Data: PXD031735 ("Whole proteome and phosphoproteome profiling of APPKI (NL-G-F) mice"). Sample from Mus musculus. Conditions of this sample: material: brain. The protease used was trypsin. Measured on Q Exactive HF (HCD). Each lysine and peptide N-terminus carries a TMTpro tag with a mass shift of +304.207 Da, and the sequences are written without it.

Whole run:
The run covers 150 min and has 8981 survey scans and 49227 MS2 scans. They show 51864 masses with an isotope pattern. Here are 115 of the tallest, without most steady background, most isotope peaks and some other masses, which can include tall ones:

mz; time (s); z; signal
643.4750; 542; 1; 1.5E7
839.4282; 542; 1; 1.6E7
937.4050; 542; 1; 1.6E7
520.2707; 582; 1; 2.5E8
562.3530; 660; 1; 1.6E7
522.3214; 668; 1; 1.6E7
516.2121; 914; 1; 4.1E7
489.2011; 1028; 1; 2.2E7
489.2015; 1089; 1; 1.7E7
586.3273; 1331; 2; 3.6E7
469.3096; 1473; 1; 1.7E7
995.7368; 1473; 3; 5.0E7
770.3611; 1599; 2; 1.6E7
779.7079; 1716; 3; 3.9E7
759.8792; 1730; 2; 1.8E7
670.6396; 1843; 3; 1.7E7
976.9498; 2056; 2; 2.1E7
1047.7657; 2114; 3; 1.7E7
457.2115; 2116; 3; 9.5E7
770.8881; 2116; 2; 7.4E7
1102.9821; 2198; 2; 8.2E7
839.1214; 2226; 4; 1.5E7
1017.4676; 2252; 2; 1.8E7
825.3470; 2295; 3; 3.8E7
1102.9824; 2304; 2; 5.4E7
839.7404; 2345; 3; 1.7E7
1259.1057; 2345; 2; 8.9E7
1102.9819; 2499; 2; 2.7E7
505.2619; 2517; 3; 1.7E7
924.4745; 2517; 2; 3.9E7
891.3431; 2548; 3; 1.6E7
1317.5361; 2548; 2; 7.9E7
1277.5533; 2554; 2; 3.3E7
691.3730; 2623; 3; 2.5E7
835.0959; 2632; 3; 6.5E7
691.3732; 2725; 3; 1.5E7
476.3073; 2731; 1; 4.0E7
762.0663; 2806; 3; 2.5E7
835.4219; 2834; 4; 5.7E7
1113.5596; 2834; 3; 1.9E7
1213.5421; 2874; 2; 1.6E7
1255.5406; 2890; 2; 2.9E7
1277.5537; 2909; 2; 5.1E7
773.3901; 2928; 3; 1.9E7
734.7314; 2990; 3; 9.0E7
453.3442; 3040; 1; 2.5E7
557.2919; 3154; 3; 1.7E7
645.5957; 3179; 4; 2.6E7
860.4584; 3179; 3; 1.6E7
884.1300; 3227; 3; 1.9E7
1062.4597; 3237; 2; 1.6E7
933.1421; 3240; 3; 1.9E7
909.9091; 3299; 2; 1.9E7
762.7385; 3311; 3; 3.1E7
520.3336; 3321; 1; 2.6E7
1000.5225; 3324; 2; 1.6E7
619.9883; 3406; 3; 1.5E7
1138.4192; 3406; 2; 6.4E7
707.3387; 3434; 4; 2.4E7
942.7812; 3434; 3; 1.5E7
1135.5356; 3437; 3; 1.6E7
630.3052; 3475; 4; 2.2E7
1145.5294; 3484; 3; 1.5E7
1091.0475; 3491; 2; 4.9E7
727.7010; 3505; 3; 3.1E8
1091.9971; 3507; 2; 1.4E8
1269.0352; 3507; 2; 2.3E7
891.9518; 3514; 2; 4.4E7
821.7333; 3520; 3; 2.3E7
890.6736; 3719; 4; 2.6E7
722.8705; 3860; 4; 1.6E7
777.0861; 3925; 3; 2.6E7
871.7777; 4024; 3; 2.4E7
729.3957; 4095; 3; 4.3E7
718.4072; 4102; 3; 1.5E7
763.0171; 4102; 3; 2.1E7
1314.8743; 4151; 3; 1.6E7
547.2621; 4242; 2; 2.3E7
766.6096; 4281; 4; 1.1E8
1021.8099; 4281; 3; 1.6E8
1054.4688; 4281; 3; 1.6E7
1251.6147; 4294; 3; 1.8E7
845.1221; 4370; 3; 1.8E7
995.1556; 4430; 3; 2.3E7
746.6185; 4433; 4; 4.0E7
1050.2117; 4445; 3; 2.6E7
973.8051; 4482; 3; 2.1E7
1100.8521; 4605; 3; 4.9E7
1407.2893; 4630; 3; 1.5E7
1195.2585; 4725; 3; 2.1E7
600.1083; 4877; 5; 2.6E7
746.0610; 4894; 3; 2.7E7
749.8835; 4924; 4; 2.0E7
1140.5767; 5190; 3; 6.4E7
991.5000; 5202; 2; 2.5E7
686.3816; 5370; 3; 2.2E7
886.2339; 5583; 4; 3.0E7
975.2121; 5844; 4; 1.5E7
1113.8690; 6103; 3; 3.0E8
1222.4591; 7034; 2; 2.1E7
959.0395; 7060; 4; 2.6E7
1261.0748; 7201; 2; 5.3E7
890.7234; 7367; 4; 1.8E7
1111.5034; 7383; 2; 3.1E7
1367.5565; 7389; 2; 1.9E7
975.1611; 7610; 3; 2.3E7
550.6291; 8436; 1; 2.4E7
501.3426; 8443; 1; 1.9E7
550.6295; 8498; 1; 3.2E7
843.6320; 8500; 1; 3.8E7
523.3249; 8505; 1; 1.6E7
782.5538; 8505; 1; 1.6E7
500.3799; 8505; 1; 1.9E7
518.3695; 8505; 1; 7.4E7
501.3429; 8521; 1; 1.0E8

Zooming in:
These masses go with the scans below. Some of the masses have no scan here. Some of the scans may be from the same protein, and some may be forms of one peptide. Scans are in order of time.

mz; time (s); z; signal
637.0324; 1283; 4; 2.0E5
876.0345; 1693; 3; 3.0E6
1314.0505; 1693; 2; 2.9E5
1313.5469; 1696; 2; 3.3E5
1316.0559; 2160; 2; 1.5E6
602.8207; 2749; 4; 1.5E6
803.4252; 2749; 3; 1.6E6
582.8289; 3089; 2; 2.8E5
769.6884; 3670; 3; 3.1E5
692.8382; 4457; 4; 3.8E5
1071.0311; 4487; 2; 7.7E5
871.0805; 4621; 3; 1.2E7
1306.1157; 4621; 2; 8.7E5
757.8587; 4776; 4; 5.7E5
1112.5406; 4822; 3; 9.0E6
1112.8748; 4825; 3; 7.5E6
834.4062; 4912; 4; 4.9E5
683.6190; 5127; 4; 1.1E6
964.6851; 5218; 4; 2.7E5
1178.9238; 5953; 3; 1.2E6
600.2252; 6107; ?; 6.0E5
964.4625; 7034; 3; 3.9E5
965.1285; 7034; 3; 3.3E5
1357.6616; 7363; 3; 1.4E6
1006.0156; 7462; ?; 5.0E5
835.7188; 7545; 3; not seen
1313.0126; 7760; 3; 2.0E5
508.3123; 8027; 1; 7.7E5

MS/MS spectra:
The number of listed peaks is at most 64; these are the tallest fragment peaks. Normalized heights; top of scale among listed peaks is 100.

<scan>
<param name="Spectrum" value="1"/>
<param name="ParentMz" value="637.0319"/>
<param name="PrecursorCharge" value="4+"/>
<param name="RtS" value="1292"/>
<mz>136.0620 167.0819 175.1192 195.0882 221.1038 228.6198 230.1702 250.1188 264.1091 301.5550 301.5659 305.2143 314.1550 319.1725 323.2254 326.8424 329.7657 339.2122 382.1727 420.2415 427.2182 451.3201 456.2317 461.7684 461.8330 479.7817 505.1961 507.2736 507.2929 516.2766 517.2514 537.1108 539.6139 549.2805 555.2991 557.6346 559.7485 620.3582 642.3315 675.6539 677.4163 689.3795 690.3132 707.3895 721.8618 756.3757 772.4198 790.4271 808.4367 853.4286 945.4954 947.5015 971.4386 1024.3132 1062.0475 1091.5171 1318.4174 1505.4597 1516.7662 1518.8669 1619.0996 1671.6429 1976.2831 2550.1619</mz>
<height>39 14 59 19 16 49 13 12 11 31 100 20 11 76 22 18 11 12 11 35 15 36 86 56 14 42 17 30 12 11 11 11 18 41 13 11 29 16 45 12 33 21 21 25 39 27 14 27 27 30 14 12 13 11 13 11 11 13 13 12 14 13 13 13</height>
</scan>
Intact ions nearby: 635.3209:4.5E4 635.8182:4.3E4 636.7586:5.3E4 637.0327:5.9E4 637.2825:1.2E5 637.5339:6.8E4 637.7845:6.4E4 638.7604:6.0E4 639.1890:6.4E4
Likeliest peptide: DSLSTHTS(+79.97)PS(+79.97)QSPNSVHGSR
Posterior probability: 0.45
Other contenders: DSLSTHTS(+79.97)PSQS(+79.97)PNSVHGSR 0.25; DSLSTHT(+79.97)S(+79.97)PSQSPNSVHGSR 0.15
Source protein: Rabenosyn-5 (Rbsn, Q80Y56)
Fragment matches (first sequence):
ion	m/z
y1	175.1192
int HG	195.0882
y4++	228.6198
tag ion	305.2143
y9+++	314.1550
y3	319.1725
b1	420.2415
y8++	427.2182
y4	456.2317
b2	507.2736
y5	555.2991
b3	620.3582
y6	642.3315
b4-H2O	689.3795
b10-H3PO4++	690.3132
b4	707.3895
y7	756.3757
b5-H2O	790.4271
b5	808.4367
y8	853.4286
b6	945.4954

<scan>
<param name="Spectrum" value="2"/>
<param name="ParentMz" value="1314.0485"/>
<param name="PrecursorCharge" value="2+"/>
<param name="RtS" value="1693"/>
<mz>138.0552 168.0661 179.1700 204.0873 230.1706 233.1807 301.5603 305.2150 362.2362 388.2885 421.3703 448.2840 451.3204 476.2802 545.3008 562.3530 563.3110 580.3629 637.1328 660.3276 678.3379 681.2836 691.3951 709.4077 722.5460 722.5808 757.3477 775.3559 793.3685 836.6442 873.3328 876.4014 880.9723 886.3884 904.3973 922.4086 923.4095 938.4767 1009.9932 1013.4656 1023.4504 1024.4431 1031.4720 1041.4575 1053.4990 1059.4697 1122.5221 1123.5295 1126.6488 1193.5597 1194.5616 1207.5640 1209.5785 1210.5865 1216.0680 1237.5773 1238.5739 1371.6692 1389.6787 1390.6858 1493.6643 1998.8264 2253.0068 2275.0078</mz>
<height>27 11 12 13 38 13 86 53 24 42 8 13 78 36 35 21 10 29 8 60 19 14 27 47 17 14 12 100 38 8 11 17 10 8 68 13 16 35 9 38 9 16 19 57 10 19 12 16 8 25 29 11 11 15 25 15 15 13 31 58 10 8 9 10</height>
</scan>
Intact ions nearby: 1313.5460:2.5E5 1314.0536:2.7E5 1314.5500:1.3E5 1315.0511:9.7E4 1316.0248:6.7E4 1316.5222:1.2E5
Likeliest peptide: GNS(+79.97)DDEHPVAS(+79.97)DNDEEK selected as M+1
Posterior probability: 0.99
Source protein: RNA polymerase-associated protein LEO1 (Leo1, Q5XJE5)
Fragment matches:
ion	m/z
tag ion	305.2150
b1	362.2362
a2	448.2840
y1	451.3204
b2	476.2802
b3-H3PO4	545.3008
y2-H2O	562.3530
y2	580.3629
b4-H3PO4	660.3276
y3-H2O	691.3951
y3	709.4077
b5-H3PO4	775.3559
b5	873.3328
b6-H3PO4	904.3973
y5	938.4767
b7-H3PO4	1041.4575
y6	1053.4990
y7-H3PO4	1122.5221
y7-H3PO4 13C	1123.5295
y8-H3PO4	1193.5597
y8-H3PO4 13C	1194.5616
b9-H3PO4	1237.5773
b9-H3PO4 13C	1238.5739
y10-H3PO4	1389.6787
y10-H3PO4 13C	1390.6858

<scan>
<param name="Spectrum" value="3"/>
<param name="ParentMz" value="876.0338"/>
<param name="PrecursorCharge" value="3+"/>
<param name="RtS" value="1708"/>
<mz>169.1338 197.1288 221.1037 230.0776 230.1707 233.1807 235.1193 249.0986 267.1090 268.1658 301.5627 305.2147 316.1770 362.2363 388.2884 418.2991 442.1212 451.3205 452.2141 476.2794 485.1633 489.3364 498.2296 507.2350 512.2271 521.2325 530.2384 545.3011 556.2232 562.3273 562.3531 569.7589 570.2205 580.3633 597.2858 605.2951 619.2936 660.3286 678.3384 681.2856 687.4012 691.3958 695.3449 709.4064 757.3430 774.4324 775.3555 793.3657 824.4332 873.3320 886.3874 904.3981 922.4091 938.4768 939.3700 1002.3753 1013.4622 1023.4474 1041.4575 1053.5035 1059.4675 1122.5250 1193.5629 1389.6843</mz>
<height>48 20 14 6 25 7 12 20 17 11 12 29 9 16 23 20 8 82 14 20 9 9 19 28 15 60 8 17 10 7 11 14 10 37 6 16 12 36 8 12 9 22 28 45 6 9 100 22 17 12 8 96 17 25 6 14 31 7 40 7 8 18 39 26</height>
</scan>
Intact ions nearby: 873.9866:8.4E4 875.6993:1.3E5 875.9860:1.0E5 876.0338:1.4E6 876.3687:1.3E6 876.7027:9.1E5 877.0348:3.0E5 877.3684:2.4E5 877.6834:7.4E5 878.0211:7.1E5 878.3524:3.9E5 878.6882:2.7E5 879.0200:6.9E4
Likeliest peptide: GNS(+79.97)DDEHPVAS(+79.97)DNDEEK
Posterior probability: 0.99
Source protein: RNA polymerase-associated protein LEO1 (Leo1, Q5XJE5)
Fragment matches:
ion	m/z
int PV-CO	169.1338
int PV	197.1288
int DN	230.0776
int HP	235.1193
int EH-H2O	249.0986
int EH	267.1090
int PVA	268.1658
tag ion	305.2147
b1	362.2363
y1	451.3205
b2	476.2794
b7-H3PO4++	521.2325
b3-H3PO4	545.3011
y2-H2O	562.3531
b8-H3PO4++	569.7589
b7++	570.2205
y2	580.3633
y8-H3PO4++	597.2858
b9-H3PO4++	619.2936
b4-H3PO4	660.3286
y3-H2O	691.3958
y10-H3PO4++	695.3449
y3	709.4064
b5-H3PO4	775.3555
y4	824.4332
b5	873.3320
b6-H3PO4	904.3981
y5	938.4768
b6	1002.3753
b7-H3PO4	1041.4575
y6	1053.5035
y7-H3PO4	1122.5250
y8-H3PO4	1193.5629
y10-H3PO4	1389.6843

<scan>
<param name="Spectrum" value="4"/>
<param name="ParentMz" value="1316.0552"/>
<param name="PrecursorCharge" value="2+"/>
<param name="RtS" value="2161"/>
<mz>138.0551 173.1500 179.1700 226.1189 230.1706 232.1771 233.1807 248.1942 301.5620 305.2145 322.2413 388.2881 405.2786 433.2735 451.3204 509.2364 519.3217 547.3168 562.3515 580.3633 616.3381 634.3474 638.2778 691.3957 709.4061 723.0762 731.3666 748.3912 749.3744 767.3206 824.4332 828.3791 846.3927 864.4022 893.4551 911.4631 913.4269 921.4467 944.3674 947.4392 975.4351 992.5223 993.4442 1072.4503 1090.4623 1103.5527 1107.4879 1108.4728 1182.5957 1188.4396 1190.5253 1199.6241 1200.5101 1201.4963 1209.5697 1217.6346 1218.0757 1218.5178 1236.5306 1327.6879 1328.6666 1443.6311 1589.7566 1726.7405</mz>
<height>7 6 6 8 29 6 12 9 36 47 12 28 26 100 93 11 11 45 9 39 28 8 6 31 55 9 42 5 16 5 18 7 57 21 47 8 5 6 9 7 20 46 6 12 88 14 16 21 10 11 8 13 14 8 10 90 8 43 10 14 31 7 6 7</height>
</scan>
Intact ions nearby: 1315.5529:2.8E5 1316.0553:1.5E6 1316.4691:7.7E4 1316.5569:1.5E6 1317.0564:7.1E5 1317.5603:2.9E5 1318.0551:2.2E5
Likeliest peptide: QNS(+79.97)DDEDQPQVS(+79.97)DEEK
Posterior probability: 0.99
Source protein: RNA polymerase-associated protein LEO1 (Leo1, Q5XJE5)
Fragment matches:
ion	m/z
int QP	226.1189
tag ion	305.2145
a1	405.2786
b1	433.2735
y1	451.3204
a2	519.3217
b2	547.3168
y2-H2O	562.3515
y2	580.3633
b3-H3PO4	616.3381
y3-H2O	691.3957
y3	709.4061
b4-H3PO4	731.3666
y4	824.4332
b5-H3PO4	846.3927
y5-H3PO4	893.4551
b5	944.3674
b6-H3PO4	975.4351
y6-H3PO4	992.5223
b7-H3PO4	1090.4623
b7	1188.4396
y8-H3PO4	1217.6346
b8-H3PO4	1218.5178
b10-H3PO4	1443.6311
y11-H3PO4	1589.7566

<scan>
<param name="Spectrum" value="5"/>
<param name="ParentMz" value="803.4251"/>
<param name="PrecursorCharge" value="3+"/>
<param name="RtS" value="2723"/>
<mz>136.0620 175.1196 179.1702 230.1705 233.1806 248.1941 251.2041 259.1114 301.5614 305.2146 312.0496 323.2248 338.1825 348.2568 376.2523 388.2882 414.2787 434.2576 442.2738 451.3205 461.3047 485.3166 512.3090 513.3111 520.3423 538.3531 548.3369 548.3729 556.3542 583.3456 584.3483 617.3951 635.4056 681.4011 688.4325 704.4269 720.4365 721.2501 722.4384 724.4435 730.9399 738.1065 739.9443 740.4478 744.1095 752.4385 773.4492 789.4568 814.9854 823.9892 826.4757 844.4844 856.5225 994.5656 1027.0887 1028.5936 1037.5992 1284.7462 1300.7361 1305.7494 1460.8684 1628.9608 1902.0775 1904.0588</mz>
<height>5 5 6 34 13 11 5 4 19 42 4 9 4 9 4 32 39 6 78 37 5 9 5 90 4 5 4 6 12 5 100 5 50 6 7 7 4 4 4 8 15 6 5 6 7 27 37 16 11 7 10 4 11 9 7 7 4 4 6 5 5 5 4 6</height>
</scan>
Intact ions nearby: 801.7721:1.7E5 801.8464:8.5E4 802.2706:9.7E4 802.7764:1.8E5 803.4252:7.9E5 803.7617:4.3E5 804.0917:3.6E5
Likeliest peptide: HAAPAPSAKS(+79.97)S(+79.97)PSK
Posterior probability: 0.85
Other contenders: HAAPAPS(+79.97)AKS(+79.97)SPSK 0.10; HAAPAPS(+79.97)AKSS(+79.97)PSK 0.05
Source protein: Dihydropyrimidinase-related protein 1 (Crmp1, P97427)
Fragment matches (first sequence):
ion	m/z
tag ion	305.2146
a1	414.2787
b1	442.2738
y1	451.3205
a2	485.3166
b2	513.3111
y2-H2O	520.3423
y2	538.3531
a3	556.3542
b3	584.3483
y3-H2O	617.3951
y3	635.4056
b4	681.4011
int PSAK	688.4325
y4-H3PO4	704.4269
b9++	720.4365
a5	724.4435
b5	752.4385
int PAPSAK	856.5225

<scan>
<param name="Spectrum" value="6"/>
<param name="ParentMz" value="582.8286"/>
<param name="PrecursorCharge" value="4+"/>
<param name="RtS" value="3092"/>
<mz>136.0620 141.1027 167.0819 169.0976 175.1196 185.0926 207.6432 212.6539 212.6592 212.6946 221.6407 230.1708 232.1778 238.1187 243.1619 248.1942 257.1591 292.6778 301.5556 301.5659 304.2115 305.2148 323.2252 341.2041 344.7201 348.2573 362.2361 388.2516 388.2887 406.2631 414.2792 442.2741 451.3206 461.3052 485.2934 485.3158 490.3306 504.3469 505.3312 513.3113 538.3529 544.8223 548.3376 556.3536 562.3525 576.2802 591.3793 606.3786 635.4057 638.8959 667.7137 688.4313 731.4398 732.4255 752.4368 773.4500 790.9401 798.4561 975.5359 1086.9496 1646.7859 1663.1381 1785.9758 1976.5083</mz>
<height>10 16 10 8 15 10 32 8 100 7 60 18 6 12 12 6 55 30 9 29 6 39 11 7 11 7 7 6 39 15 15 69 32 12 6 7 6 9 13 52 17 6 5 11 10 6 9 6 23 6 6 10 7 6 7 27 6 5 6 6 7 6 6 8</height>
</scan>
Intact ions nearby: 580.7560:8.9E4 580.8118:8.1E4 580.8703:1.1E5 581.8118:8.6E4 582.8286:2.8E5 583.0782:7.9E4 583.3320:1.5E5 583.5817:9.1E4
Against scan 5, this peptide measures about 79.97 Da lighter. The peaks in common include that scan's b1, b2, b5, y1, y2 and y3.
Likeliest peptide: HAAPAPSAKSS(+79.97)PSK
Posterior probability: 0.55
Other contenders: HAAPAPS(+79.97)AKSSPSK 0.25; HAAPAPSAKS(+79.97)SPSK 0.15
Source protein: Dihydropyrimidinase-related protein 1 (Crmp1, P97427)
Fragment matches (first sequence):
ion	m/z
b1++	221.6407
b2++	257.1591
b3++	292.6778
tag ion	305.2148
b4++	341.2041
a1	414.2792
b1	442.2741
y1	451.3206
a2	485.3158
b2	513.3113
y2	538.3529
a3	556.3536
int SAK	591.3793
y3	635.4057
int PSAK	688.4313
b5	752.4368
b11-H3PO4++	798.4561

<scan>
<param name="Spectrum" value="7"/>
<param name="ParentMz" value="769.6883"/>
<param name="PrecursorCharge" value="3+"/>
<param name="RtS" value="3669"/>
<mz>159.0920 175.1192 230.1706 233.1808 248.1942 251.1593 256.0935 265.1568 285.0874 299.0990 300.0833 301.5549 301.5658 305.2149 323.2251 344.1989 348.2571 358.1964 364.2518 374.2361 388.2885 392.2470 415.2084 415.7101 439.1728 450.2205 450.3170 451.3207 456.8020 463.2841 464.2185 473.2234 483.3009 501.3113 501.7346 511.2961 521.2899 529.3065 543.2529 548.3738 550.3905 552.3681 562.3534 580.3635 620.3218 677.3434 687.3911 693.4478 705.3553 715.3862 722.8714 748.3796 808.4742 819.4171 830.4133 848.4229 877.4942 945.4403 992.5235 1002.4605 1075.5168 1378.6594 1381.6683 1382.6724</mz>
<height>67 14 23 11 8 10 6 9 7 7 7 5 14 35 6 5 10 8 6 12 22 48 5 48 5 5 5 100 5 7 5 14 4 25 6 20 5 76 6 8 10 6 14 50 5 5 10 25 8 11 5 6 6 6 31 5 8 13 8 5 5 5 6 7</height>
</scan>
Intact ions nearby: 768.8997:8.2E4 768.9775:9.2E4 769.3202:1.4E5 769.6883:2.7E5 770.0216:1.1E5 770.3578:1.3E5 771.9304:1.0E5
Likeliest peptide: SHWDDGTNDS(+79.97)DLEK
Posterior probability: 0.65
Other contenders: SHWDDGT(+79.97)NDSDLEK 0.35
Source protein: Microtubule-associated protein 1A (Map1a, Q9QYR6)
Fragment matches (first sequence):
ion	m/z
imm. W	159.0920
b2++	265.1568
tag ion	305.2149
b3++	358.1964
a1	364.2518
b1	392.2470
b4++	415.7101
int HWD	439.1728
y1	451.3207
b5-H2O++	464.2185
b5++	473.2234
a2	501.3113
b6++	501.7346
b2-H2O	511.2961
b2	529.3065
b7-H2O++	543.2529
y2-H2O	562.3534
y2	580.3635
a3	687.3911
y3	693.4478
b3	715.3862
y4	808.4742
b4	830.4133
y5-H3PO4	877.4942
b5	945.4403
y6-H3PO4	992.5235
b6	1002.4605

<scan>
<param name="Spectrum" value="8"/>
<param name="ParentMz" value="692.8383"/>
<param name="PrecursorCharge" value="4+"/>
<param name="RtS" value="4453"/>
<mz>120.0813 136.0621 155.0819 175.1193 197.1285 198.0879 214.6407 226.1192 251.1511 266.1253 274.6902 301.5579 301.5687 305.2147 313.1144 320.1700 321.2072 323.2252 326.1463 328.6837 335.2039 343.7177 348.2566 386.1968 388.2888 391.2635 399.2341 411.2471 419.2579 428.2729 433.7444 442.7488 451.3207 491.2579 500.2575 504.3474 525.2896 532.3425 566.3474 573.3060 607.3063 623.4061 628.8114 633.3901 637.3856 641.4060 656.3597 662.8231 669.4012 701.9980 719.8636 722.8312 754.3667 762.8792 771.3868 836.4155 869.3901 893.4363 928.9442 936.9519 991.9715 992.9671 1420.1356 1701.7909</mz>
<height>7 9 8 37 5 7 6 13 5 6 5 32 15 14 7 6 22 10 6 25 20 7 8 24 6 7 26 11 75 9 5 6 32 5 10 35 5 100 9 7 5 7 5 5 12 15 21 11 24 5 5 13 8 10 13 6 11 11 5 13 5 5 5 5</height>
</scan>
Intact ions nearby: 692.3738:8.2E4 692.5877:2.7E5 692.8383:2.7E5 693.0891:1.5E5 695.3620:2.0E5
Likeliest peptide: NLHQSNFSLS(+79.97)GAQIDDNNPRR selected as M+1
Posterior probability: 0.90
Other contenders: NLHQSNFS(+79.97)LSGAQIDDNNPRR selected as M+1 0.10
Source protein: Dihydropyrimidinase-related protein 1 (Crmp1, P97427)
Fragment matches (first sequence):
ion	m/z
imm. F	120.0813
y1	175.1193
y3++	214.6407
int LH	251.1511
int HQ	266.1253
tag ion	305.2147
y5-NH3++	320.1700
int NNP	326.1463
y5++	328.6837
b3++	335.2039
y6++	386.1968
a1	391.2635
b4++	399.2341
y3-NH3	411.2471
b1	419.2579
y3	428.2729
b5-H2O++	433.7444
b5++	442.7488
b6-NH3++	491.2579
y8++	500.2575
a2	504.3474
y4-NH3	525.2896
b2	532.3425
b7++	573.3060
a3	641.4060
y5	656.3597
y12-H3PO4++	662.8231
b3	669.4012
y6-NH3	754.3667
y14-H3PO4++	762.8792
y6	771.3868
y15-H3PO4++	836.4155
y7-NH3	869.3901
y16-H3PO4++	893.4363
y17-H3PO4++	936.9519

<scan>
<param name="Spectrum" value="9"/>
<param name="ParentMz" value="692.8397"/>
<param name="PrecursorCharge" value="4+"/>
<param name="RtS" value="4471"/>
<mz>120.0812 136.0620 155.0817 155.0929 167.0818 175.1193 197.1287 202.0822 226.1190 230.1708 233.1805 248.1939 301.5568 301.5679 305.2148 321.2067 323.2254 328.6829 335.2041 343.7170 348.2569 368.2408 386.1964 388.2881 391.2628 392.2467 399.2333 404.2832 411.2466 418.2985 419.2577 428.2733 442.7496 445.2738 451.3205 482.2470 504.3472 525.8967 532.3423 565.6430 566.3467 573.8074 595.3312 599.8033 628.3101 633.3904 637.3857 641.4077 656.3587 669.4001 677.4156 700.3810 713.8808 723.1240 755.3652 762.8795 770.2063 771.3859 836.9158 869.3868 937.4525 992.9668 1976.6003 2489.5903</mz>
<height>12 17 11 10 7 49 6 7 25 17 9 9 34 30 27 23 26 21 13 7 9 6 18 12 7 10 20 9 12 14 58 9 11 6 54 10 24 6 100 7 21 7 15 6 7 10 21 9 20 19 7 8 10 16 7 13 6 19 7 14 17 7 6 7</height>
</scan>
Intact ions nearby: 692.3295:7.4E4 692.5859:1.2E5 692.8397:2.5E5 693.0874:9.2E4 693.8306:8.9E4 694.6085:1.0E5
Likeliest peptide: NLHQSNFSLS(+79.97)GAQIDDNNPRR selected as M+1
Posterior probability: 0.55
Other contenders: NLHQSNFS(+79.97)LSGAQIDDNNPRR selected as M+1 0.40
Source protein: Dihydropyrimidinase-related protein 1 (Crmp1, P97427)
Fragment matches (first sequence):
ion	m/z
imm. F	120.0812
y1	175.1193
int SN	202.0822
tag ion	305.2148
y5++	328.6829
b3++	335.2041
y6++	386.1964
a1	391.2628
b4++	399.2333
y3-NH3	411.2466
b1	419.2577
y3	428.2733
b5++	442.7496
int NNPR	482.2470
a2	504.3472
b2	532.3423
y10++	599.8033
y11++	628.3101
a3	641.4077
y5	656.3587
b3	669.4001
y14-H3PO4++	762.8795
y6	771.3859
y7-NH3	869.3868

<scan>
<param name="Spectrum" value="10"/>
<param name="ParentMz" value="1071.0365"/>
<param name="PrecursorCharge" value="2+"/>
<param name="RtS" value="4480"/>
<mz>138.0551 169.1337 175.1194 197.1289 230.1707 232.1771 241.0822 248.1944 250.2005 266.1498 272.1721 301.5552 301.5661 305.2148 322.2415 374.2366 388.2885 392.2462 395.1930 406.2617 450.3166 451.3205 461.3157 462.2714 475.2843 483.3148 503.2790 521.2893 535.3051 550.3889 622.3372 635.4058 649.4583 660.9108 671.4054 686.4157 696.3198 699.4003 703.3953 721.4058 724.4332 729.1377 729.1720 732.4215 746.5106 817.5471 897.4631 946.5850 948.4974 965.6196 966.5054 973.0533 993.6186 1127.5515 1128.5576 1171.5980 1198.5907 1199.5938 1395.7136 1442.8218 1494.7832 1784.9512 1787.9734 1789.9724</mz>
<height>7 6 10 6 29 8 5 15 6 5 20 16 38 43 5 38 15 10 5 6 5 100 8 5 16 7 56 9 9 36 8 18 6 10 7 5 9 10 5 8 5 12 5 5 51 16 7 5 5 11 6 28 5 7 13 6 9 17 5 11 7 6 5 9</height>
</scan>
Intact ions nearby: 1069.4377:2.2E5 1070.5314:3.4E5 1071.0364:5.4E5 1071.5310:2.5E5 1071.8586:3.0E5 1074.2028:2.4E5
Likeliest peptide: S(+79.97)EPVS(+79.97)ETEAPVVK selected as M+1
Posterior probability: 0.50
Other contenders: SEPVS(+79.97)ET(+79.97)EAPVVK selected as M+1 0.20; S(+79.97)EPVSET(+79.97)EAPVVK selected as M+1 0.20
Source protein: Pleckstrin homology domain containing, family A member 5 (Plekha5, E9Q6H8)
Fragment matches (first sequence):
ion	m/z
tag ion	305.2148
y1	451.3205
b2-H3PO4	503.2790
y2	550.3889
y3	649.4583
b4-H3PO4	699.4003
y4	746.5106
y5	817.5471
y6	946.5850

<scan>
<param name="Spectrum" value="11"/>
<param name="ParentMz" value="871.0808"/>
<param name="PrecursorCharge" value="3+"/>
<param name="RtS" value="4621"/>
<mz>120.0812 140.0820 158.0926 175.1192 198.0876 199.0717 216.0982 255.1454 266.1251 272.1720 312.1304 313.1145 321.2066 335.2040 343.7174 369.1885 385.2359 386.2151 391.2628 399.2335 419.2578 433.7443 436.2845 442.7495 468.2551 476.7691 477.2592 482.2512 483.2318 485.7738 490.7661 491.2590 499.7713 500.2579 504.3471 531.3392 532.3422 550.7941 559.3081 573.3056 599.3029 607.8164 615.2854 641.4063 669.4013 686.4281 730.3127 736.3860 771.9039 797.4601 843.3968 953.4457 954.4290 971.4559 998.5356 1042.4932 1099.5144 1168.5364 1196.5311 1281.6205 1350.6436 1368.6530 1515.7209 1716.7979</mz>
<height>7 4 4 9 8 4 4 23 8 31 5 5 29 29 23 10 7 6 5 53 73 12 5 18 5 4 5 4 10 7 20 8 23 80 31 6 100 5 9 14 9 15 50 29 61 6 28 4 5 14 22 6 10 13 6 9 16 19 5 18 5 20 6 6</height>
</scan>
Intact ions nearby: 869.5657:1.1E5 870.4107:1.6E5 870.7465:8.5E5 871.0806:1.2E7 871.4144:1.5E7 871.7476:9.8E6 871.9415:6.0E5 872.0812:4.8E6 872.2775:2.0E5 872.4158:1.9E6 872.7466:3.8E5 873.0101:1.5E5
Likeliest peptide: NLHQSNFSLS(+79.97)GAQIDDNNPR
Posterior probability: 0.85
Other contenders: NLHQSNFS(+79.97)LSGAQIDDNNPR 0.15
Source protein: Dihydropyrimidinase-related protein 1 (Crmp1, P97427)
Fragment matches (first sequence):
ion	m/z
imm. F	120.0812
y1-NH3	158.0926
y1	175.1192
int QS-H2O	198.0876
int QS	216.0982
y2-NH3	255.1454
int HQ	266.1251
y2	272.1720
b3++	335.2040
y3-NH3	369.1885
y3	386.2151
a1	391.2628
b4++	399.2335
b1	419.2578
b5-H2O++	433.7443
b5++	442.7495
y4-H2O	482.2512
y4-NH3	483.2318
b6-H2O++	490.7661
b6-NH3++	491.2590
b6++	499.7713
y4	500.2579
a2	504.3471
b2	532.3422
b7++	573.3056
b8-H2O++	607.8164
y5	615.2854
a3	641.4063
b3	669.4013
y6	730.3127
b11-H3PO4++	736.3860
b12-H3PO4++	771.9039
b4	797.4601
y7	843.3968
y8-H2O	953.4457
y8-NH3	954.4290
y8	971.4559
b6	998.5356
y9	1042.4932
y10	1099.5144
y11-H3PO4	1168.5364
y12-H3PO4	1281.6205
y13-H3PO4	1368.6530
y14-H3PO4	1515.7209
y16-H3PO4	1716.7979

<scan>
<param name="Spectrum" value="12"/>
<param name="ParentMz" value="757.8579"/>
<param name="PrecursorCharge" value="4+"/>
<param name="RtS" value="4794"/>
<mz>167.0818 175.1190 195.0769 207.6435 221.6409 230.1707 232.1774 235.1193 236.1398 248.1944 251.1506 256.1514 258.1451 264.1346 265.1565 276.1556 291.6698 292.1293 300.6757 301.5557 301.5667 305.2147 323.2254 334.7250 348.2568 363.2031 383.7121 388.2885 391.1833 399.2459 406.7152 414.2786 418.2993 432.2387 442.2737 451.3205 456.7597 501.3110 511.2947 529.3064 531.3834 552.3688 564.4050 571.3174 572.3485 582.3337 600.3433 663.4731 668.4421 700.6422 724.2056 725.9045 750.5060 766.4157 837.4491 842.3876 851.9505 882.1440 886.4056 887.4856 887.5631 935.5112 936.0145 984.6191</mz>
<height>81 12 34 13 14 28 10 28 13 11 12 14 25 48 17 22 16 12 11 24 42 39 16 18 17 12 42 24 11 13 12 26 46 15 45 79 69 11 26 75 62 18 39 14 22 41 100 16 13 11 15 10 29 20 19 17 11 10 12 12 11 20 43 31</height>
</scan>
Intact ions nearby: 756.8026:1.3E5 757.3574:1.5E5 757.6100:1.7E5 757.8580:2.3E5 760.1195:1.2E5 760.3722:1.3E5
Likeliest peptide: unknown

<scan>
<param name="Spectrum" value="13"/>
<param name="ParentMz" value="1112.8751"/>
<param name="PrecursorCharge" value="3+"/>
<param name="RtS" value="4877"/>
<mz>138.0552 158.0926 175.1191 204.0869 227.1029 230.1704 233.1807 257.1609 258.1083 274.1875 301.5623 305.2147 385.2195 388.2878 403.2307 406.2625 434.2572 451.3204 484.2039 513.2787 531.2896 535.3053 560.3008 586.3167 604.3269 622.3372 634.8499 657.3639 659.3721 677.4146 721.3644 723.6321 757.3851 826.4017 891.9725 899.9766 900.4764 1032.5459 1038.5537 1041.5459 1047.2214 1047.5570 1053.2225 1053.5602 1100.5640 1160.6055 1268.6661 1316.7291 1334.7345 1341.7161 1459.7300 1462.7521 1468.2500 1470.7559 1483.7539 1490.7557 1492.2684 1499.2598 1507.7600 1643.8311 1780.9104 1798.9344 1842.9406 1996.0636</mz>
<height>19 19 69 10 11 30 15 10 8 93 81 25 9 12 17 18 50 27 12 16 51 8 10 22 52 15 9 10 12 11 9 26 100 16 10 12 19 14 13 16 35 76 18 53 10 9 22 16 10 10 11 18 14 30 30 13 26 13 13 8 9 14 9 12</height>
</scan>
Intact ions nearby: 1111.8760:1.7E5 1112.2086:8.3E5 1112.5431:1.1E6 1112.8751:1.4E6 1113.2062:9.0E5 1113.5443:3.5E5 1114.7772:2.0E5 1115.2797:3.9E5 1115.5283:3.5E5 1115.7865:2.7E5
Likeliest peptide: ETSPT(+79.97)RGEPVPAWEGKS(+79.97)PEQEVR selected as M+2
Posterior probability: 0.65
Other contenders: ETS(+79.97)PTRGEPVPAWEGKS(+79.97)PEQEVR selected as M+2 0.20
Source protein: Microtubule-associated protein 1A (Map1a, Q9QYR6)
Fragment matches (first sequence):
ion	m/z
y1-NH3	158.0926
y1	175.1191
y2-NH3	257.1609
y2	274.1875
tag ion	305.2147
y3-H2O	385.2195
y3	403.2307
a1	406.2625
b1	434.2572
int PEQE	484.2039
y4-H2O	513.2787
y4	531.2896
b2	535.3053
b3-H2O	604.3269
b3	622.3372
y6	757.3851
y7-H3PO4	826.4017
y13-H3PO4++	899.9766
y13-H3PO4++ 13C	900.4764
y13-H3PO4	1798.9344

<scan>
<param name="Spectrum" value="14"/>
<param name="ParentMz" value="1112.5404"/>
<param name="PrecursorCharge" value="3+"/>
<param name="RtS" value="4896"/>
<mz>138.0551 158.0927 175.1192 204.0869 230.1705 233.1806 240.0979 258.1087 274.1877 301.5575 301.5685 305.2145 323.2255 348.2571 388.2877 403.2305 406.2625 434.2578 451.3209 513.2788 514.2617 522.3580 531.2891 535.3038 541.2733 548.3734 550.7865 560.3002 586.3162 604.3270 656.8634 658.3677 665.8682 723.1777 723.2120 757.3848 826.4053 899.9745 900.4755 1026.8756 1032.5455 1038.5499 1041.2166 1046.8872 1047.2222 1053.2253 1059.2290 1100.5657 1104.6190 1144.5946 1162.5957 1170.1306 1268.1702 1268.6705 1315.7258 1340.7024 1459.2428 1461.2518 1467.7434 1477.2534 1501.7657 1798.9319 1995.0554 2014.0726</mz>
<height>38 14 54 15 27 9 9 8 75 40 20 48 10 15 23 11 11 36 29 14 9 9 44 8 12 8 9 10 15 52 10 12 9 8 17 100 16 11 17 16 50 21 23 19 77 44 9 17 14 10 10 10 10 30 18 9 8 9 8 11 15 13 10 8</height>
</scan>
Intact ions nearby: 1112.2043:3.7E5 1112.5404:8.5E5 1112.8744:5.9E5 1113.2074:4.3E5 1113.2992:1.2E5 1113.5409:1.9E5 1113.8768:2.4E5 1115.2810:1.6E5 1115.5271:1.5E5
Likeliest peptide: ETS(+79.97)PTRGEPVPAWEGKS(+79.97)PEQEVR selected as M+1
Posterior probability: 0.95
Source protein: Microtubule-associated protein 1A (Map1a, Q9QYR6)
Fragment matches:
ion	m/z
y1-NH3	158.0927
y1	175.1192
y2	274.1877
tag ion	305.2145
y3	403.2305
a1	406.2625
b1	434.2578
y4-H2O	513.2788
y4-NH3	514.2617
y4	531.2891
b2	535.3038
int PTRGE	541.2733
b3-H3PO4	604.3270
y9-H3PO4++	658.3677
y6	757.3848
y7-H3PO4	826.4053
y13-H3PO4++	899.9745
y13-H3PO4++ 13C	900.4755
b8-H3PO4	1144.5946
y20-H3PO4++	1268.1702
y20-H3PO4++ 13C	1268.6705
y9-H3PO4	1315.7258
b10-H3PO4	1340.7024
y13-H3PO4	1798.9319
y15-H3PO4	1995.0554

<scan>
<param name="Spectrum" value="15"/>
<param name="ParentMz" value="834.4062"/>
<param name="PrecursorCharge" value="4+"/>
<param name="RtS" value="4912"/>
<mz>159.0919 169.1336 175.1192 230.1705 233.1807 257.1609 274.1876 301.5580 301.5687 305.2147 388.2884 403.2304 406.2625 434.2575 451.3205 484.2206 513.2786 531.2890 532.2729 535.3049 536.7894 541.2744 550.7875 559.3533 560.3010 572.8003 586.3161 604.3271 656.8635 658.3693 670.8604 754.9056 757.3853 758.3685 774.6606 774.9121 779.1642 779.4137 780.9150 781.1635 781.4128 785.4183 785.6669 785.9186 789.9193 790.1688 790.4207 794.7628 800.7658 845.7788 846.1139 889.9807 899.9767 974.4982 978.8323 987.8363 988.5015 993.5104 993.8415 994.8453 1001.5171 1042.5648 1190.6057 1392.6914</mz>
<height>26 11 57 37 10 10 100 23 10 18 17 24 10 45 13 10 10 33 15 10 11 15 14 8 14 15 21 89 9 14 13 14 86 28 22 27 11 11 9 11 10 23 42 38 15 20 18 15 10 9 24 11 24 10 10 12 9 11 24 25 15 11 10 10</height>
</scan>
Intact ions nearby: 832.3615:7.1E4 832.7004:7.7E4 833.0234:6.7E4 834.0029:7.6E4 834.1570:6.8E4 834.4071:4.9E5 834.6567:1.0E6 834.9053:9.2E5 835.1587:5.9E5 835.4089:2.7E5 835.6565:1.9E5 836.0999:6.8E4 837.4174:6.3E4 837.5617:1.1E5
Likeliest peptide: ETS(+79.97)PTRGEPVPAWEGKS(+79.97)PEQEVR
Posterior probability: 0.98
Source protein: Microtubule-associated protein 1A (Map1a, Q9QYR6)
Fragment matches:
ion	m/z
imm. W	159.0919
y1	175.1192
y2-NH3	257.1609
y2	274.1876
tag ion	305.2147
y3	403.2304
a1	406.2625
b1	434.2575
int PAWE	484.2206
y4-H2O	513.2786
y4	531.2890
b2	535.3049
int PTRGE	541.2744
b8-H3PO4++	572.8003
b3-H3PO4	604.3271
y9-H3PO4++	658.3693
b10-H3PO4++	670.8604
b12-H3PO4++	754.9056
y6	757.3853
y13-H3PO4++	899.9767

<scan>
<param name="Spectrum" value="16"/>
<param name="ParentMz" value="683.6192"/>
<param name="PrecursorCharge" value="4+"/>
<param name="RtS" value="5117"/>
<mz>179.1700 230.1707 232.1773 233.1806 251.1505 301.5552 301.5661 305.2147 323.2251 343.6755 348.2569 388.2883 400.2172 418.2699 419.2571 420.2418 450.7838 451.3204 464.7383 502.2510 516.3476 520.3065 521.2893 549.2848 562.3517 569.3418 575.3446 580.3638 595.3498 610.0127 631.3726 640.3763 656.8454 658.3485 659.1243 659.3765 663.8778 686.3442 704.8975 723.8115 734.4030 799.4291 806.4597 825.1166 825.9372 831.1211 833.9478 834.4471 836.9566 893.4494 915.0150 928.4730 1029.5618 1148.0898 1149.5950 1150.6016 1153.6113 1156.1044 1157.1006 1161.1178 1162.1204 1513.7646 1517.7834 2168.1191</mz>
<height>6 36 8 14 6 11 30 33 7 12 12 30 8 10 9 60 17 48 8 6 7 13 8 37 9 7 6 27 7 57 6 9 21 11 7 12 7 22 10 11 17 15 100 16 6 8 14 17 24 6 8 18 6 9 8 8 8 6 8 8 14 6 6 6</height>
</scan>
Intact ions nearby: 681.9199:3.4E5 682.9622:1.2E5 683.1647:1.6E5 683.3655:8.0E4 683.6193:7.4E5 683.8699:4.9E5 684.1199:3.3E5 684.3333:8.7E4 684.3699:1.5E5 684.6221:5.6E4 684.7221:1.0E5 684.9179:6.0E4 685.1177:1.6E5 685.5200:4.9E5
Likeliest peptide: DEHLELRDKT(+79.97)PEEK
Posterior probability: 0.99
Source protein: Microtubule-associated protein 1A (Map1a, Q9QYR6)
Fragment matches:
ion	m/z
int HL	251.1505
tag ion	305.2147
b3++	343.6755
b4++	400.2172
b1	420.2418
y1	451.3204
b5++	464.7383
b2	549.2848
y2-H2O	562.3517
y2	580.3638
b8++	656.8454
a3	658.3485
prec-H3PO4++++	659.1243
prec-H3PO4++++ 13C	659.3765
b3	686.3442
b4	799.4291
y4	806.4597
y8-H2O++	836.9566
b5	928.4730
y13-NH3++	1148.0898
y7-NH3	1517.7834

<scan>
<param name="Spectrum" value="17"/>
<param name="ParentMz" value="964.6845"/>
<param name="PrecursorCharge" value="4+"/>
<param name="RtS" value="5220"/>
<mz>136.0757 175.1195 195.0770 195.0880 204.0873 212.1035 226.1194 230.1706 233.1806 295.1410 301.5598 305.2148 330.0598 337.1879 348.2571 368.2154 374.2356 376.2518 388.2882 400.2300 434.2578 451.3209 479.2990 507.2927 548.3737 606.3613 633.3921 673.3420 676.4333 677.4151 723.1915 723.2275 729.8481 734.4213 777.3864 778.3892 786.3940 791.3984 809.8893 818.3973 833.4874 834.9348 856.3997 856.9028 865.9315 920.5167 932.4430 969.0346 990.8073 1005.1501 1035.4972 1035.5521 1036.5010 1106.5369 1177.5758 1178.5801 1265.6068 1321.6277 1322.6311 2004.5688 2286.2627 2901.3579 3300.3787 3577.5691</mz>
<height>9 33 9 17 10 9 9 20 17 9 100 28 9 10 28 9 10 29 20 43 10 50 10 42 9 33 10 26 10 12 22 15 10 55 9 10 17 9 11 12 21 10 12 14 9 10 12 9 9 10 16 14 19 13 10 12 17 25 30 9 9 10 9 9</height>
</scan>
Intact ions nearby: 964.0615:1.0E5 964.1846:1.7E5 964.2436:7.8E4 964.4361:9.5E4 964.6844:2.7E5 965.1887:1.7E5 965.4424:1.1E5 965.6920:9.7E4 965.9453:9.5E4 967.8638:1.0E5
Likeliest peptide: AMVQVSDQTM(+15.99)HSIPTS(+79.97)PSHGSAAAYQGFS(+79.97)PQR selected as M+2
Posterior probability: 0.45
Other contenders: AMVQVSDQTM(+15.99)HSIPTSPS(+79.97)HGSAAAYQGFS(+79.97)PQR selected as M+2 0.20; AMVQVSDQTM(+15.99)HS(+79.97)IPTSPSHGSAAAYQGFS(+79.97)PQR selected as M+2 0.10; AMVQVSDQTM(+15.99)HSIPT(+79.97)SPSHGSAAAYQGFS(+79.97)PQR selected as M+2 0.10
Source protein: Pleckstrin homology domain containing, family A member 5 (Plekha5, E9Q6H8)
Fragment matches (first sequence):
ion	m/z
imm. Y	136.0757
y1	175.1195
int HG	195.0880
int PQ	226.1194
tag ion	305.2148
a1	348.2571
b1	376.2518
y3	400.2300
a2	479.2990
b2	507.2927
b3	606.3613
y6-H3PO4	673.3420
y14-H3PO4++	729.8481
b4	734.4213
b12-NH3++	809.8893
b12++	818.3973
b5	833.4874
b13-H2O++	865.9315
b6	920.5167
y9-H3PO4	1035.4972
b7	1035.5521
y9-H3PO4 13C	1036.5010
y10-H3PO4	1106.5369
y11-H3PO4	1177.5758
y11-H3PO4 13C	1178.5801
y13-H3PO4	1321.6277
y13-H3PO4 13C	1322.6311

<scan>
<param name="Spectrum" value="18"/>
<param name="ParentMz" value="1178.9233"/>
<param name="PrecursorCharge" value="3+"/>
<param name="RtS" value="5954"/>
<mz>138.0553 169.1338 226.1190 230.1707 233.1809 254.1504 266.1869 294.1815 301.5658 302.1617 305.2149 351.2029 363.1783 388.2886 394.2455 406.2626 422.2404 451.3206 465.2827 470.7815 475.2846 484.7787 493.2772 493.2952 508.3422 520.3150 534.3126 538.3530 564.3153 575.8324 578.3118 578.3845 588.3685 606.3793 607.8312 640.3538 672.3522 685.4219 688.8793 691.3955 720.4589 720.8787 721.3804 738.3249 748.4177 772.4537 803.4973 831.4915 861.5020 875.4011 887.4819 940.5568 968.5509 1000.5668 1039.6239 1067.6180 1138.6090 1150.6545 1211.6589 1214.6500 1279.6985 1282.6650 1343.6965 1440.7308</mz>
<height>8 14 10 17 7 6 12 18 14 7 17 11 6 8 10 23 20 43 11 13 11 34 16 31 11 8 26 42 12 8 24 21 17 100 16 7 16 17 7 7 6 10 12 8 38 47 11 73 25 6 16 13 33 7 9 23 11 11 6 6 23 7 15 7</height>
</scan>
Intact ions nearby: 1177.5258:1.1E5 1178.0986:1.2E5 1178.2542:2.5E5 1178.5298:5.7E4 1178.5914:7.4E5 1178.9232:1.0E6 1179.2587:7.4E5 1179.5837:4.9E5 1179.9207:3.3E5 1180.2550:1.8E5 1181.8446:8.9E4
Likeliest peptide: TSLPQHVM(+15.99)EPPVGAAAAGTS(+79.97)GSSLDSFSK selected as M+1
Posterior probability: 0.30
Other contenders: TSLPQHVM(+15.99)EPPVGAAAAGT(+79.97)SGSSLDSFSK selected as M+1 0.25; TSLPQHVM(+15.99)EPPVGAAAAGTSGSS(+79.97)LDSFSK selected as M+1 0.20; TSLPQHVM(+15.99)EPPVGAAAAGTSGS(+79.97)SLDSFSK selected as M+1 0.20
Source protein: Proline-rich transmembrane protein 3 (Prrt3, Q6PE13)
Fragment matches (first sequence):
ion	m/z
int PQ	226.1190
int PVG	254.1504
int PPV	294.1815
tag ion	305.2149
int PPVG	351.2029
int PQH	363.1783
b1	406.2626
int PPVGA	422.2404
y1	451.3206
b2-H2O	475.2846
b6++	484.7787
int PPVGAA	493.2772
b2	493.2952
b7++	534.3126
y2	538.3530
a3	578.3845
b3-H2O	588.3685
b3	606.3793
b8++	607.8312
b9++	672.3522
y3	685.4219
b10++	720.8787
b10++ 13C	721.3804
int PQHVM(+15.99)E	738.3249
y4	772.4537
a5	803.4973
b5	831.4915
y5	887.4819
a6	940.5568
b6	968.5509
y6	1000.5668
a7	1039.6239
b7	1067.6180
b8-CH4SO	1150.6545
b8	1214.6500
b9-CH4SO	1279.6985
b9	1343.6965

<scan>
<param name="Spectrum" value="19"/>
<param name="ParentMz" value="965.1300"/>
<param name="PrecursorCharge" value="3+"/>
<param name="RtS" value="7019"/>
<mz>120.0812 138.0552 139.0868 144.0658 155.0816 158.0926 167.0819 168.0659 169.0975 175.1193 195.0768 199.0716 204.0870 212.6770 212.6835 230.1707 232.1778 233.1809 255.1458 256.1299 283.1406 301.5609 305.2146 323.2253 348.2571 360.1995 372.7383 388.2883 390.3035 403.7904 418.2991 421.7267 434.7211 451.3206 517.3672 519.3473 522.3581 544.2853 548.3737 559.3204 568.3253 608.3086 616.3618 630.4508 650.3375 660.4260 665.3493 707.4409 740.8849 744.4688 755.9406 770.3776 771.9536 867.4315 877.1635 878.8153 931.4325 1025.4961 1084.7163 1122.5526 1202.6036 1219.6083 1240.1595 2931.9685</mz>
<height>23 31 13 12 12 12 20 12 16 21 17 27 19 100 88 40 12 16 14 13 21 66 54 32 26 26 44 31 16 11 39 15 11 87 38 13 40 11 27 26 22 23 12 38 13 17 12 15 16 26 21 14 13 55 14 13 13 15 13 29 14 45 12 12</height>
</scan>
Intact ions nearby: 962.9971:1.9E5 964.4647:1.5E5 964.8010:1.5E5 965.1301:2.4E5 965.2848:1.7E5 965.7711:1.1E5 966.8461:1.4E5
Likeliest peptide: LTRS(+79.97)PFEIIS(+79.97)PPASPPEM(+15.99)TGQR selected as M+2
Posterior probability: 0.45
Other contenders: LTRS(+79.97)PFEIISPPAS(+79.97)PPEM(+15.99)TGQR selected as M+2 0.40; none of these 0.15
Source protein: Microtubule-associated protein 1A (Map1a, Q9QYR6)
Fragment matches (first sequence):
ion	m/z
imm. F	120.0812
y1-NH3	158.0926
y1	175.1193
tag ion	305.2146
y3	360.1995
b4-H3PO4++	372.7383
a1	390.3035
b1	418.2991
b4++	421.7267
b2	519.3473
y5-CH4SO	544.2853
b7-H3PO4++	559.3204
b7++	608.3086
b4-H3PO4	744.4688
y7-CH4SO	770.3776
y8-CH4SO	867.4315
y8	931.4325
y10-CH4SO	1025.4961
y11-CH4SO	1122.5526
y12-CH4SO	1219.6083

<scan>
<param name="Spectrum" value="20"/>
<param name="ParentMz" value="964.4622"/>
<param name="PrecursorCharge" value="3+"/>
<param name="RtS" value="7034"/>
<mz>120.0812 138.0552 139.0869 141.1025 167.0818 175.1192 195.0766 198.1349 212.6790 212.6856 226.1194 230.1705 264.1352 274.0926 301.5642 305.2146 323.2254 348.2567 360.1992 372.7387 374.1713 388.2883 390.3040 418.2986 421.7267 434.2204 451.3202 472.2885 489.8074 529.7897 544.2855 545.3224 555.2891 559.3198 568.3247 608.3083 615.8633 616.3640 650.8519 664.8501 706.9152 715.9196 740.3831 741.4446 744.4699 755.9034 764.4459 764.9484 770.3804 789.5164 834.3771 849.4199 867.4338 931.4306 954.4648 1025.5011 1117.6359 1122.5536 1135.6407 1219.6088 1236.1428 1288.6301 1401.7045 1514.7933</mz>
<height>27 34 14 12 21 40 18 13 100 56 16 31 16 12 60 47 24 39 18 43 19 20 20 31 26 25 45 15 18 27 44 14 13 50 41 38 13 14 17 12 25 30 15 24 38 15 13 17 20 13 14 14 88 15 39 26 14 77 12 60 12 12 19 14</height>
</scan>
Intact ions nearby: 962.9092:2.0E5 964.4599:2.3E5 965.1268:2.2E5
Likeliest peptide: LTRS(+79.97)PFEIISPPAS(+79.97)PPEM(+15.99)TGQR
Posterior probability: 0.80
Other contenders: LTRS(+79.97)PFEIIS(+79.97)PPASPPEM(+15.99)TGQR 0.05; none of these 0.15
Source protein: Microtubule-associated protein 1A (Map1a, Q9QYR6)
Fragment matches (first sequence):
ion	m/z
imm. F	120.0812
y1	175.1192
tag ion	305.2146
y3	360.1992
b4-H3PO4++	372.7387
int PFE	374.1713
a1	390.3040
b1	418.2986
b4++	421.7267
y5-CH4SO	544.2855
b7-H3PO4++	559.3198
b7++	608.3083
b8-H3PO4++	615.8633
b8-H3PO4++ 13C	616.3640
b8++	664.8501
b10-H3PO4++	715.9196
b4-H3PO4	744.4699
b10-H2O++	755.9034
b11-H3PO4++	764.4459
b11-H3PO4++ 13C	764.9484
y7-CH4SO	770.3804
y7	834.3771
y8-CH4SO	867.4338
y8	931.4306
b7-H3PO4	1117.6359

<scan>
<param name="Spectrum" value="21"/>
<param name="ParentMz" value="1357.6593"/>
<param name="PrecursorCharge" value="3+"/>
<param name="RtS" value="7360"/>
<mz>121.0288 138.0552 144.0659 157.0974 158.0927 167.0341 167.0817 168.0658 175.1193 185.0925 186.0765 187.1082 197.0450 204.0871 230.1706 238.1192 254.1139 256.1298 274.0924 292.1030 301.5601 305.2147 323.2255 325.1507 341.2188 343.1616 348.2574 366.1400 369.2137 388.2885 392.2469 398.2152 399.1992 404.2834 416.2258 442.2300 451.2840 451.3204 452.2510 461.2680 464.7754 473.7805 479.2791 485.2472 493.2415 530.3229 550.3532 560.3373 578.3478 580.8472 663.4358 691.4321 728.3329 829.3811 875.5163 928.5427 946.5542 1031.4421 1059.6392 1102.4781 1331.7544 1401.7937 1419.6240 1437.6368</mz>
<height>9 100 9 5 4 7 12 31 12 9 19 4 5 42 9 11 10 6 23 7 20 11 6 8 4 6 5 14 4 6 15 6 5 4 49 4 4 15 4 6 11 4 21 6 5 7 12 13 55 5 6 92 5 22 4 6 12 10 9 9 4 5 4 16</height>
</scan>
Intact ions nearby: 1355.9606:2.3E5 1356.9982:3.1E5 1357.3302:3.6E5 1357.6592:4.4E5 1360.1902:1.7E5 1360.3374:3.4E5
Likeliest peptide: SSVLPSALTTSAPSSAVSVVSSVDPTHASDTGGES(+79.97)PGSR selected as M+2
Posterior probability: 0.90
Source protein: Lipopolysaccharide-responsive and beige-like anchor protein (Lrba, Q9ESE1)
Fragment matches:
ion	m/z
int PS-CO	157.0974
y1-NH3	158.0927
int PS-H2O	167.0817
y1	175.1193
int PS	185.0925
int SV	187.1082
int PSA-H2O	238.1192
int PSA	256.1298
tag ion	305.2147
int SAPS	343.1616
int LPSA	369.2137
b1	392.2469
y4-H2O	398.2152
y4-NH3	399.1992
y4	416.2258
int PSSAV	442.2300
a2	451.2840
b2-H2O	461.2680
b2	479.2791
y5-H3PO4	485.2472
a3	550.3532
b3-H2O	560.3373
b3	578.3478
a4	663.4358
b4	691.4321
y8-H3PO4	728.3329
y9-H3PO4	829.3811
b6	875.5163
b7-H2O	928.5427
b7	946.5542
y11-H3PO4	1031.4421
b8	1059.6392
y12-H3PO4	1102.4781
b12-H2O	1401.7937
y15-H3PO4	1437.6368

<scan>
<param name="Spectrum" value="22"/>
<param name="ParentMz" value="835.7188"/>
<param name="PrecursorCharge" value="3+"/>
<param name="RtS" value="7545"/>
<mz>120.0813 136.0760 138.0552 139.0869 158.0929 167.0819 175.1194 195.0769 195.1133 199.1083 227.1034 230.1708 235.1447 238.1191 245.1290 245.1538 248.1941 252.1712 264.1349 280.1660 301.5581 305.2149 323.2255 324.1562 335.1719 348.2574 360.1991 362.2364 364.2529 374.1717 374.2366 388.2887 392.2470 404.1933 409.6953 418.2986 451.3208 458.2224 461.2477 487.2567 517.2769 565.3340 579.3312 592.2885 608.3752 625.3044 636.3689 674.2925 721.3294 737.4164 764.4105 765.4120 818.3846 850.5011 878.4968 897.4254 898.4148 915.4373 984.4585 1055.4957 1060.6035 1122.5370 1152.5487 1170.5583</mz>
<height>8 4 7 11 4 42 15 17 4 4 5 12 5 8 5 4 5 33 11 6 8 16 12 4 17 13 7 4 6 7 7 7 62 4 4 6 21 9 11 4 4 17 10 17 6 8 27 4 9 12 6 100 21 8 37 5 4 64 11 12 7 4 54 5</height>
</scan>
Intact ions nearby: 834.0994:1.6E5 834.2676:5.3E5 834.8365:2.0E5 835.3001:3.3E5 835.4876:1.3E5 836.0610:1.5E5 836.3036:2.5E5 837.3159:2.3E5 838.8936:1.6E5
Likeliest peptide: SPFEIIS(+79.97)PPAS(+79.97)PPEMTGQR
Posterior probability: 0.99
Source protein: Microtubule-associated protein 1A (Map1a, Q9QYR6)
Fragment matches:
ion	m/z
imm. F	120.0813
y1-NH3	158.0929
y1	175.1194
int PP	195.1133
int PE-CO	199.1083
int PE	227.1034
int PF	245.1290
tag ion	305.2149
int PPE	324.1562
y3	360.1991
a1	364.2529
int PFE	374.1717
b1	392.2470
y7++	409.6953
y8++	458.2224
y4	461.2477
int PFEI	487.2567
y5	592.2885
a3	608.3752
y12-H3PO4++	625.3044
b3	636.3689
y12++	674.2925
y6	721.3294
a4	737.4164
b4	765.4120
y7	818.3846
a5	850.5011
b5	878.4968
y8-H2O	897.4254
y8-NH3	898.4148
y8	915.4373
y9-H3PO4	984.4585
y10-H3PO4	1055.4957
b7-H3PO4	1060.6035
y11-H3PO4	1152.5487

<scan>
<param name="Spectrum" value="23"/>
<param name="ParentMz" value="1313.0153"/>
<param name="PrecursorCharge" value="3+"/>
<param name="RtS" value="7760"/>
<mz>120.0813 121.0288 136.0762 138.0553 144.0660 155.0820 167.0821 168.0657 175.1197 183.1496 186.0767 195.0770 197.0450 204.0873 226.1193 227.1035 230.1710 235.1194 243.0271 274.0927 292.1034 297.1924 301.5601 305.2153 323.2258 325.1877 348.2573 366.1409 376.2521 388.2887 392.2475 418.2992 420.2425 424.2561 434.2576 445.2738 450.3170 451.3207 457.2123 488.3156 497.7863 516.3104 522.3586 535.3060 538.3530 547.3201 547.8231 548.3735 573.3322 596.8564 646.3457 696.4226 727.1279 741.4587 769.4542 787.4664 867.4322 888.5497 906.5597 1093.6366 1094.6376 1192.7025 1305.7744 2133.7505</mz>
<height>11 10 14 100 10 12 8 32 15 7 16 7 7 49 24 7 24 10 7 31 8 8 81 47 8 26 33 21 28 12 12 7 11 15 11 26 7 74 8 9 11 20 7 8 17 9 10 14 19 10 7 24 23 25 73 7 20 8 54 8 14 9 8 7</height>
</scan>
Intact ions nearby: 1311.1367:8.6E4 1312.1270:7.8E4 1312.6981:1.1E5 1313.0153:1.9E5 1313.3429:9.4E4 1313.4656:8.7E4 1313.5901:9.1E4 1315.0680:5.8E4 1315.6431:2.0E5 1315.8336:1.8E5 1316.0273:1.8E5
Likeliest peptide: AS(+79.97)AGPVPGAVVIAEGLHPSLPS(+79.97)PTGNSTPLGTSK selected as M+2
Posterior probability: 0.45
Other contenders: AS(+79.97)AGPVPGAVVIAEGLHPS(+79.97)LPSPTGNSTPLGTSK selected as M+2 0.20; AS(+79.97)AGPVPGAVVIAEGLHPSLPSPT(+79.97)GNSTPLGTSK selected as M+2 0.15; none of these 0.20
Source protein: TBC1 domain family member 10B (Tbc1d10b, Q8BHL3)
Fragment matches (first sequence):
ion	m/z
int AGP	226.1193
tag ion	305.2153
int AGPV	325.1877
a1	348.2573
b1	376.2521
int PGAVV	424.2561
b2-H3PO4	445.2738
y1	451.3207
b3-H3PO4	516.3104
y2	538.3530
y8++	547.8231
b4-H3PO4	573.3322
y4	696.4226
b6-H3PO4	769.4542
b6	867.4322
y6-H2O	888.5497
y6	906.5597
b10-H3PO4	1093.6366
y8	1094.6376
b11-H3PO4	1192.7025

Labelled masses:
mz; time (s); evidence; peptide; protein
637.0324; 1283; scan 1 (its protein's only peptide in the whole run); DSLSTHTS(+79.97)PS(+79.97)QSPNSVHGSR (site uncertain); Rbsn (rests on one peptide)
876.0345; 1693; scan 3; GNS(+79.97)DDEHPVAS(+79.97)DNDEEK; Leo1
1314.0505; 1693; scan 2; GNS(+79.97)DDEHPVAS(+79.97)DNDEEK selected as M+1; Leo1
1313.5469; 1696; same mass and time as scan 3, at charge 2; GNS(+79.97)DDEHPVAS(+79.97)DNDEEK; Leo1
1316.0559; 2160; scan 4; QNS(+79.97)DDEDQPQVS(+79.97)DEEK; Leo1
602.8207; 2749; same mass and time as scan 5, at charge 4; HAAPAPSAKS(+79.97)S(+79.97)PSK (site uncertain); Crmp1
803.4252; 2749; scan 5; HAAPAPSAKS(+79.97)S(+79.97)PSK (site uncertain); Crmp1
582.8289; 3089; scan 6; HAAPAPSAKSS(+79.97)PSK (site uncertain); Crmp1
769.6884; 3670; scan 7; SHWDDGTNDS(+79.97)DLEK (site uncertain); Map1a
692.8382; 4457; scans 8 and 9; NLHQSNFSLS(+79.97)GAQIDDNNPRR selected as M+1 (site uncertain); Crmp1
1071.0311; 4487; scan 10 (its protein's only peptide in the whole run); S(+79.97)EPVS(+79.97)ETEAPVVK selected as M+1 (site uncertain); Plekha5 (rests on one peptide)
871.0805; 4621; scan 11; NLHQSNFSLS(+79.97)GAQIDDNNPR (site uncertain); Crmp1
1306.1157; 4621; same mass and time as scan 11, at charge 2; NLHQSNFSLS(+79.97)GAQIDDNNPR (site uncertain); Crmp1
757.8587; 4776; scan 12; not assigned; -
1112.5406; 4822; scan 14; ETS(+79.97)PTRGEPVPAWEGKS(+79.97)PEQEVR selected as M+1; Map1a
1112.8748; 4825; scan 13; ETSPT(+79.97)RGEPVPAWEGKS(+79.97)PEQEVR selected as M+2 (site uncertain); Map1a
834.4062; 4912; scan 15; ETS(+79.97)PTRGEPVPAWEGKS(+79.97)PEQEVR; Map1a
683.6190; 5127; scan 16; DEHLELRDKT(+79.97)PEEK; Map1a
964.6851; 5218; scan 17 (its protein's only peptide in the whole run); AMVQVSDQTM(+15.99)HSIPTS(+79.97)PSHGSAAAYQGFS(+79.97)PQR selected as M+2 (site uncertain); Plekha5 (rests on one peptide)
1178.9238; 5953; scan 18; TSLPQHVM(+15.99)EPPVGAAAAGTS(+79.97)GSSLDSFSK selected as M+1 (site uncertain); Prrt3
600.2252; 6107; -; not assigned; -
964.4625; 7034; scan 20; LTRS(+79.97)PFEIISPPAS(+79.97)PPEM(+15.99)TGQR (site uncertain); Map1a
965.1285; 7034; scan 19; LTRS(+79.97)PFEIIS(+79.97)PPASPPEM(+15.99)TGQR selected as M+2 (site uncertain); Map1a
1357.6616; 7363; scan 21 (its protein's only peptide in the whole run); SSVLPSALTTSAPSSAVSVVSSVDPTHASDTGGES(+79.97)PGSR selected as M+2; Lrba (rests on one peptide)
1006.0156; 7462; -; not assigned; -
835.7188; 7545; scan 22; SPFEIIS(+79.97)PPAS(+79.97)PPEMTGQR; Map1a
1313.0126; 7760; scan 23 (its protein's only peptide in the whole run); AS(+79.97)AGPVPGAVVIAEGLHPSLPS(+79.97)PTGNSTPLGTSK selected as M+2 (site uncertain); Tbc1d10b (rests on one peptide)
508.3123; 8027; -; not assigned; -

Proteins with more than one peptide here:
- Scans 2, 3 and 4: 2 peptides of RNA polymerase-associated protein LEO1 (Leo1, Q5XJE5). These scans cover residues 211-243 of its 667 residues.
- Scans 5, 6, 8, 9 and 11: 3 peptides of Dihydropyrimidinase-related protein 1 (Crmp1, P97427). These scans cover residues 512-525 and 533-553 of its 572 residues.
- Scans 7, 13, 14, 15, 16, 19, 20 and 22: 5 peptides of Microtubule-associated protein 1A (Map1a, Q9QYR6). These scans cover residues 1463-1476, 1632-1654, 1759-1780 and 2073-2086 of its 2776 residues.
- Scans 10 and 17: 2 peptides of Pleckstrin homology domain containing, family A member 5 (Plekha5, E9Q6H8). These scans cover residues 535-566 and 994-1006 of its 1269 residues.